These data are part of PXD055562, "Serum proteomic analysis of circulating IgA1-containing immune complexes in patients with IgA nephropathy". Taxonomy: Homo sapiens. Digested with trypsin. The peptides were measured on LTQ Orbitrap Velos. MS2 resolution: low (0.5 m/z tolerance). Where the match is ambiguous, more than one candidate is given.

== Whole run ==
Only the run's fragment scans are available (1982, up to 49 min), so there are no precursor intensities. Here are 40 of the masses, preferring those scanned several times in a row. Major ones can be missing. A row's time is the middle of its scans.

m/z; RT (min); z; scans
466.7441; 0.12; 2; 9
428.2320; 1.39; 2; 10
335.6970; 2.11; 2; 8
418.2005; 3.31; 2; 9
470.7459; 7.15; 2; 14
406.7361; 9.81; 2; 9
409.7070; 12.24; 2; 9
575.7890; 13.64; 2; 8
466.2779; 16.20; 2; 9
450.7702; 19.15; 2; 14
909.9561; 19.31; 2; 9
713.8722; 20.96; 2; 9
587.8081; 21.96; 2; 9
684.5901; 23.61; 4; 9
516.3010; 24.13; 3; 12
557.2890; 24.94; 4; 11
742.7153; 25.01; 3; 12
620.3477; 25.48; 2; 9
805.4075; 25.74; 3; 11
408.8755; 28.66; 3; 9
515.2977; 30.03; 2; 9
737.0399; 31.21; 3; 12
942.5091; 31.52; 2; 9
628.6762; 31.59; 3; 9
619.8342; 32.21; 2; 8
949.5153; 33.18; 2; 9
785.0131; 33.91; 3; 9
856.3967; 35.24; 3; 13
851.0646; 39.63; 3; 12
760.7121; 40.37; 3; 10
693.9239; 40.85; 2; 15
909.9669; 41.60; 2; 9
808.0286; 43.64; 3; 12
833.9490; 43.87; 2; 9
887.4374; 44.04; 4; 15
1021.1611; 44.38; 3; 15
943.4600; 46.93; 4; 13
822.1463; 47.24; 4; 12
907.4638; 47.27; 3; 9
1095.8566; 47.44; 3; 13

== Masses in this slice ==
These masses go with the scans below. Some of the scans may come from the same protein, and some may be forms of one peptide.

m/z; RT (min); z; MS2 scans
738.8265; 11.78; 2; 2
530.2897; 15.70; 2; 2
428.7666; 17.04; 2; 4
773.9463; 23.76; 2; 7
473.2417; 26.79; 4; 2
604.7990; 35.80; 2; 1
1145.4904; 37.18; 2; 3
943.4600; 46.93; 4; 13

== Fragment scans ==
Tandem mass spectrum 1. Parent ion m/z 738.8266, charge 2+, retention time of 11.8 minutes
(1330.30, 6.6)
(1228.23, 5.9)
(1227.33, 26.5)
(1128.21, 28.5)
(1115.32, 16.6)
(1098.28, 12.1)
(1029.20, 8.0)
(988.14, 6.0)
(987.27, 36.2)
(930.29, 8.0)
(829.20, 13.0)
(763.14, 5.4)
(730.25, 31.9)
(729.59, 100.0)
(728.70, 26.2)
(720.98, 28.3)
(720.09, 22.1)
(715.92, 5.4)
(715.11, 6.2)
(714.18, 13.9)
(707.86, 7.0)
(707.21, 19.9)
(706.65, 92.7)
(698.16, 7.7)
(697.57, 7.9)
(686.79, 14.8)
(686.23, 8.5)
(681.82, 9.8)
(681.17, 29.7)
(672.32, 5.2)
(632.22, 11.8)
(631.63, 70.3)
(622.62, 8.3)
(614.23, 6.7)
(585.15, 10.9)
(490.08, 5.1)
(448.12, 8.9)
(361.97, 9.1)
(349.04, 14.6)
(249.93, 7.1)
Best match: DVM[Oxidation]QGTDEHVVCK (prob. 0.99)
From: Immunoglobulin heavy constant mu (IGHM, P01871)
Matched peaks: 729.59 -> p-H2O++, 631.63 -> y11++, 987.27 -> y9, 681.17 -> y12++, 1128.21 -> b10, 1227.33 -> b11, 1115.32 -> y10, 349.04 -> y3, 714.18 -> y6, 829.20 -> y7, 1098.28 -> y10-NH3, 585.15 -> y5, 361.97 -> b3, 448.12 -> y4, 622.62 -> y11-H2O++, 930.29 -> y8, 1029.20 -> b9, 249.93 -> y2, 614.23 -> b11++, 1330.30 -> b12, 715.11 -> y6 M+1, 988.14 -> y9 M+1, 1228.23 -> b11 M+1, 763.14 -> b7, 672.32 -> y12-H2O++, 490.08 -> b4

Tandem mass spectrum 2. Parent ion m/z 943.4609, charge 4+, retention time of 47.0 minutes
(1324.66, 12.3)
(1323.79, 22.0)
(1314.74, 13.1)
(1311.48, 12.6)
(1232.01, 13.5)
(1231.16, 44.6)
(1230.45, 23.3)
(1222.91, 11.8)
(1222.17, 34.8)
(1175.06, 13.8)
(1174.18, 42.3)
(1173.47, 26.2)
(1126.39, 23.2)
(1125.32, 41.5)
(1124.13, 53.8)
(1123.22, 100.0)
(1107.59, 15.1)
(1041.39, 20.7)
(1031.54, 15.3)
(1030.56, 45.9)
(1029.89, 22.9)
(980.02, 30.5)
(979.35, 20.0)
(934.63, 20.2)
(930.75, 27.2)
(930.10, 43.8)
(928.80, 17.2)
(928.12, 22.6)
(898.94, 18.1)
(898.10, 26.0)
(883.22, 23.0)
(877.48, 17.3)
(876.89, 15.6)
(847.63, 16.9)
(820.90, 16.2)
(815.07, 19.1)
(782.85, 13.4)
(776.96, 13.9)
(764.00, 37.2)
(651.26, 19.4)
Best match: HSILTVSEEEWNTGETYTCVVAHEALPNRVTER (prob. 0.90)
From: Immunoglobulin heavy constant mu (IGHM, P01871)
Matched peaks: 1123.22 -> y20++, 930.10 -> b25+++, 764.00 -> b13++, 1173.47 -> y21++, 898.10 -> y16++, 1029.89 -> y18++, 1323.79 -> y23++, 651.26 -> b6, 847.63 -> y15++, 820.90 -> y22+++, 1107.59 -> b10-H2O or y29+++, 782.85 -> y21+++, 1311.48 -> b11

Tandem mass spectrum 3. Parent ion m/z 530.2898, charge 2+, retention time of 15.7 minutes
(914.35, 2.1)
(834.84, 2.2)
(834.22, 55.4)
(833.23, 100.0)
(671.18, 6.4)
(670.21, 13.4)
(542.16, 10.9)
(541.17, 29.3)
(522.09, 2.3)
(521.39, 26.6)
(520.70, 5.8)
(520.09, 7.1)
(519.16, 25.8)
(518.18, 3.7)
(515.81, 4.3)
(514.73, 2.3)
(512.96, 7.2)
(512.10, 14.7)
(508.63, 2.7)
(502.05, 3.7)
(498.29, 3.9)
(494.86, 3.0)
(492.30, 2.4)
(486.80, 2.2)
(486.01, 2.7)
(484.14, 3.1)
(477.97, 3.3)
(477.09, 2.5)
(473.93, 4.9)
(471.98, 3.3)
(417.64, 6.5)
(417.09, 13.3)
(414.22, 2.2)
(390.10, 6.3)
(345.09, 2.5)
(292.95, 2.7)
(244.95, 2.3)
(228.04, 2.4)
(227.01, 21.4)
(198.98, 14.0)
Best match: ILYEPPAEK (prob. 0.98)
From: CD5 antigen-like (CD5L, O43866)
Matched peaks: 833.23 -> y7, 834.22 -> y7 M+1, 541.17 -> y5, 521.39 -> p-H2O++, 519.16 -> b4, 227.01 -> b2, 198.98 -> a2, 670.21 -> y6, 417.09 -> y7++, 542.16 -> y5 M+1, 520.09 -> b4 M+1, 671.18 -> y6 M+1, 390.10 -> b3

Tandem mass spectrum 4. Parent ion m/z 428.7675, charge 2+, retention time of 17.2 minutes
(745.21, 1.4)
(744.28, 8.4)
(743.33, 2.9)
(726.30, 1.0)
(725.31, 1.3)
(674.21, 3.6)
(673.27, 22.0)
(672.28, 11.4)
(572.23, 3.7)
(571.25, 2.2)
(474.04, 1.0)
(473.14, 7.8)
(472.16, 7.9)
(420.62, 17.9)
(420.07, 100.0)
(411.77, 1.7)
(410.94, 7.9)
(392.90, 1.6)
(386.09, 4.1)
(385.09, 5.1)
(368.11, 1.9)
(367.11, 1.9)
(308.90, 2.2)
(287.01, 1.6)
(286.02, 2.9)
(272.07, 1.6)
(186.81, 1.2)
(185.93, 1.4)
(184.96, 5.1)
Best match: ALLSTPVR (prob. 0.50); else ALSLPTVR (prob. 0.10)
More than one peptide fits the precursor and some of the fragments.
Matched peaks (top candidate): 420.07 -> p-H2O++, 420.62 -> p-NH3++, 672.28 -> y6, 472.16 -> y4, 184.96 -> b2, 385.09 -> b4

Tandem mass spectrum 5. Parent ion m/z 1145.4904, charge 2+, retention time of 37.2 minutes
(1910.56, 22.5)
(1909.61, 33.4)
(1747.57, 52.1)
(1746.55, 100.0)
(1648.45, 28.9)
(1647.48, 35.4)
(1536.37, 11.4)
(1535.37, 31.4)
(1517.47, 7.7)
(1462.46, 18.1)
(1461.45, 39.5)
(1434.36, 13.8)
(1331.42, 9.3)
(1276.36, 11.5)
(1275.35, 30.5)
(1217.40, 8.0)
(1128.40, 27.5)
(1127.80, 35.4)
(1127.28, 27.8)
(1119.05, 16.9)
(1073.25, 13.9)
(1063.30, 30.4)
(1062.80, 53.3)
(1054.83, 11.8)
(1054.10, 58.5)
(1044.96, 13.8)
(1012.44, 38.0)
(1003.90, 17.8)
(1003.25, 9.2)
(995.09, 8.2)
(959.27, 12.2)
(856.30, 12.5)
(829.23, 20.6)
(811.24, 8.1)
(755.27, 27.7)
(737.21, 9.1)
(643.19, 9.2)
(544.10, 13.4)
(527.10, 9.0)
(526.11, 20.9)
Best match: SHSTQTLTCNSDGEWVYNTF (prob. 0.99)
From: C4b-binding protein alpha chain (C4BPA, P04003)
Matched peaks: 1746.55 -> b16, 1062.80 -> b19++, 1747.57 -> b16 M+1, 1461.45 -> b14, 1012.44 -> b18++, 1647.48 -> b15, 1909.61 -> b17, 1535.37 -> y13, 1275.35 -> b12, 755.27 -> b7, 1910.56 -> b17 M+1, 526.11 -> y4-H2O, 829.23 -> y6, 1462.46 -> b14 M+1, 1073.25 -> b10, 1434.36 -> y12, 544.10 -> y4, 856.30 -> b8, 959.27 -> b9, 1276.36 -> b12 M+1, 1536.37 -> y13 M+1, 1331.42 -> y11, 643.19 -> y5, 737.21 -> b7-H2O, 527.10 -> y4-H2O M+1, 811.24 -> y6-H2O, 1217.40 -> y10, 1517.47 -> y13-H2O

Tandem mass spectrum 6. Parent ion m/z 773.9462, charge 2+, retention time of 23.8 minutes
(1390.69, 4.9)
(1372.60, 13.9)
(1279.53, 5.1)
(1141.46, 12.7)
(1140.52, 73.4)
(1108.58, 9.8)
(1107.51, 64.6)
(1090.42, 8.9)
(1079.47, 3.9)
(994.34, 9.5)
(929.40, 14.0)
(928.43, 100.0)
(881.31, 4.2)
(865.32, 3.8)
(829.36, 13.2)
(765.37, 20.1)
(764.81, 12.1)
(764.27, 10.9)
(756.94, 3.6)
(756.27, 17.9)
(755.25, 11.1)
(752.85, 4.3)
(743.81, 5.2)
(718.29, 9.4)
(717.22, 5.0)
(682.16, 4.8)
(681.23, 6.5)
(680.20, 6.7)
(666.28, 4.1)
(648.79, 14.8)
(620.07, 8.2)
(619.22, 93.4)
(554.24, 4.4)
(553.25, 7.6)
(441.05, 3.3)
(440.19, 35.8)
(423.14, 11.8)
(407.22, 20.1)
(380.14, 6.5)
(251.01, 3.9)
Best match: LHRPDVYLLPPAR (prob. 0.99)
From: Immunoglobulin heavy constant mu (IGHM, P01871) (or a close relative)
Matched peaks: 928.43 -> y8, 619.22 -> b5, 1140.52 -> y10, 1107.51 -> b9, 440.19 -> y4, 407.22 -> b3, 648.79 -> y11++, 929.40 -> y8 M+1, 1372.60 -> b12, 829.36 -> y7, 1141.46 -> y10 M+1, 764.81 -> p-H2O++, 423.14 -> y4-NH3, 1108.58 -> b9 M+1, 994.34 -> b8, 718.29 -> b6, 1090.42 -> b9-NH3, 620.07 -> b5 M+1, 553.25 -> y5, 1279.53 -> y11-NH3, 717.22 -> y12++, 881.31 -> b7, 666.28 -> y6, 1079.47 -> a9, 251.01 -> b2, 441.05 -> y4 M+1

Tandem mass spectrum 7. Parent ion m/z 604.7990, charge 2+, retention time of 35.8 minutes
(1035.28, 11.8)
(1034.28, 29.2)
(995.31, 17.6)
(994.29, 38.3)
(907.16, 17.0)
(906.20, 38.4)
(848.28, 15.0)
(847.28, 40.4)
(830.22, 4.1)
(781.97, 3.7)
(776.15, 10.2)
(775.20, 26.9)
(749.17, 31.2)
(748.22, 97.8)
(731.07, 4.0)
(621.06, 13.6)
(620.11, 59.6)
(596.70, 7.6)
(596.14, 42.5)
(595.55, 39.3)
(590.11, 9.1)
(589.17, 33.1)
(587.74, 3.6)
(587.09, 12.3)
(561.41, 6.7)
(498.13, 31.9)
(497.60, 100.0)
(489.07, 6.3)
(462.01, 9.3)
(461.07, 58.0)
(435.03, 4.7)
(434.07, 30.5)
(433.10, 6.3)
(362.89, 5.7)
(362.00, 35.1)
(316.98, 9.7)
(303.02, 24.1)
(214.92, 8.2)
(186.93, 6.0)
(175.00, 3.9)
Best match: DVFVQWMQR (prob. 0.99)
From: Immunoglobulin heavy constant mu (IGHM, P01871) (or a close relative)
Matched peaks: 497.60 -> y7++, 748.22 -> y5, 620.11 -> y4, 461.07 -> b4, 847.28 -> y6, 595.55 -> p-H2O++, 906.20 -> b7, 994.29 -> y7, 362.00 -> b3, 589.17 -> b5, 749.17 -> y5 M+1, 434.07 -> y3, 1034.28 -> b8, 775.20 -> b6, 303.02 -> y2, 995.31 -> y7 M+1, 907.16 -> b7 M+1, 848.28 -> y6 M+1, 621.06 -> y4 M+1, 1035.28 -> b8 M+1, 776.15 -> b6 M+1, 462.01 -> b4 M+1, 590.11 -> b5 M+1, 214.92 -> b2, 433.10 -> a4, 186.93 -> a2, 362.89 -> b3 M+1, 435.03 -> y3 M+1, 830.22 -> y6-NH3, 731.07 -> y5-NH3, 175.00 -> y1

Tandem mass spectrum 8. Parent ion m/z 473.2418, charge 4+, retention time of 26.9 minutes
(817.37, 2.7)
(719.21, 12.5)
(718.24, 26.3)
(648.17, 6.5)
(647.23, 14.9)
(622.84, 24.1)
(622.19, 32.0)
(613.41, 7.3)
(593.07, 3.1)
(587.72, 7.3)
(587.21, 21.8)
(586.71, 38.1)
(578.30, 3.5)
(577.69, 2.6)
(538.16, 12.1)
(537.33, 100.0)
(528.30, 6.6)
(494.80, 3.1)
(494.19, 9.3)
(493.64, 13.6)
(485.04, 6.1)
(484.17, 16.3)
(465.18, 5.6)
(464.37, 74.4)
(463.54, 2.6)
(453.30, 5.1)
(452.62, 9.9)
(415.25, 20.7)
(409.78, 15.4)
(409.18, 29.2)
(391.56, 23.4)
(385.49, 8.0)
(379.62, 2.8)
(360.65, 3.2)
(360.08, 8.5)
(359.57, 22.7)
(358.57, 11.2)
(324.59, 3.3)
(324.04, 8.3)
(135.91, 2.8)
Best match: unidentified

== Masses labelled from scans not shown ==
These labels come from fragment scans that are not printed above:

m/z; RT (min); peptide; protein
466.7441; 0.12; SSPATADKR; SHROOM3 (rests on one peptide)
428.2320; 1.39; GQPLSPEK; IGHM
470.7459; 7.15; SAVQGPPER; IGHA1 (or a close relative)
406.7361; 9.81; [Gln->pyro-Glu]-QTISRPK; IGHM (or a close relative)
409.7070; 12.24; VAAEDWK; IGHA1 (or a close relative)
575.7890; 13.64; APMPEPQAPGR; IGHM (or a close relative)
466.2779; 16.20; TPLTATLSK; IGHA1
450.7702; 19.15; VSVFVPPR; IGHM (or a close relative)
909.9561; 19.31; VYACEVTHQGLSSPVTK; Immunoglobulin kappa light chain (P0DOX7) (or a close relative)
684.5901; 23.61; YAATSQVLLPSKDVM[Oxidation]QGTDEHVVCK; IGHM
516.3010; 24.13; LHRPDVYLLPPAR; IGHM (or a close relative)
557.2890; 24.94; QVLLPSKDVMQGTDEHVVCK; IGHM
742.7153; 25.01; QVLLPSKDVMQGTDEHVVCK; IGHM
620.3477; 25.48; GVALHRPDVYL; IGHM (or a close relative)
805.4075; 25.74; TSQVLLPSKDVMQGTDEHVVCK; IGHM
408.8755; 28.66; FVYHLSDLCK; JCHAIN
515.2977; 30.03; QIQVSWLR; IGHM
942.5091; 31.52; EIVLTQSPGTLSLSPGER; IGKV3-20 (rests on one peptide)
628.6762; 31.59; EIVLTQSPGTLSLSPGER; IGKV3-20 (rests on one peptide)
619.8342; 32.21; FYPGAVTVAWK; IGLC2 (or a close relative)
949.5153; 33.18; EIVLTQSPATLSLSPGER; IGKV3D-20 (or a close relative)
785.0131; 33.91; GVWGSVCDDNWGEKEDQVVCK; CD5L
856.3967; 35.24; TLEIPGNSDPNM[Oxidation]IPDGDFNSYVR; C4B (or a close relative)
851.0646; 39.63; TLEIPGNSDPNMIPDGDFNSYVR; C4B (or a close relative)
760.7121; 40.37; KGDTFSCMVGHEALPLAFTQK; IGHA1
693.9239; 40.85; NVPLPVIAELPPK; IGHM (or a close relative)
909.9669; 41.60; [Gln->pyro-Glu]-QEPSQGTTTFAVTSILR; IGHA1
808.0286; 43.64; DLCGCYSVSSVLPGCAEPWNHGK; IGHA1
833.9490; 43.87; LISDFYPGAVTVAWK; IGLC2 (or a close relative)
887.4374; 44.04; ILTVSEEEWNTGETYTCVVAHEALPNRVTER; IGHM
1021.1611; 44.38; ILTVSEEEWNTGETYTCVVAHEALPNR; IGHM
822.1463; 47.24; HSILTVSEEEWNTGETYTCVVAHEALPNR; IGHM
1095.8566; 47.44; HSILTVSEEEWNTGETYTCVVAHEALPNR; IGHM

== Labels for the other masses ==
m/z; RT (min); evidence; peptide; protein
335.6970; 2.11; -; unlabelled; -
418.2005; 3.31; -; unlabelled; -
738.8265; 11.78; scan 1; DVM[Oxidation]QGTDEHVVCK; IGHM
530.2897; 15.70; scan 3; ILYEPPAEK; CD5L
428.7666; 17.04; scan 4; ALLSTPVR (uncertain); -
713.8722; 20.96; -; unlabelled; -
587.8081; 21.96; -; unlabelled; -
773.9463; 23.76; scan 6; LHRPDVYLLPPAR; IGHM (or a close relative)
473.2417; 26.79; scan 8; unlabelled; -
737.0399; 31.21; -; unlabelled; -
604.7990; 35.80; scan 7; DVFVQWMQR; IGHM (or a close relative)
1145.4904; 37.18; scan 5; SHSTQTLTCNSDGEWVYNTF; C4BPA
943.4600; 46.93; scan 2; HSILTVSEEEWNTGETYTCVVAHEALPNRVTER; IGHM
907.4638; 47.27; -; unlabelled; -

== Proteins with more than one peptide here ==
- Scans 1, 2, 6 and 7: 4 peptides of Immunoglobulin heavy constant mu (IGHM, P01871). These scans cover residues 77-89, 326-338, 360-368 and 395-427 of its 474 residues. 2 of the peptides could also come from a close relative.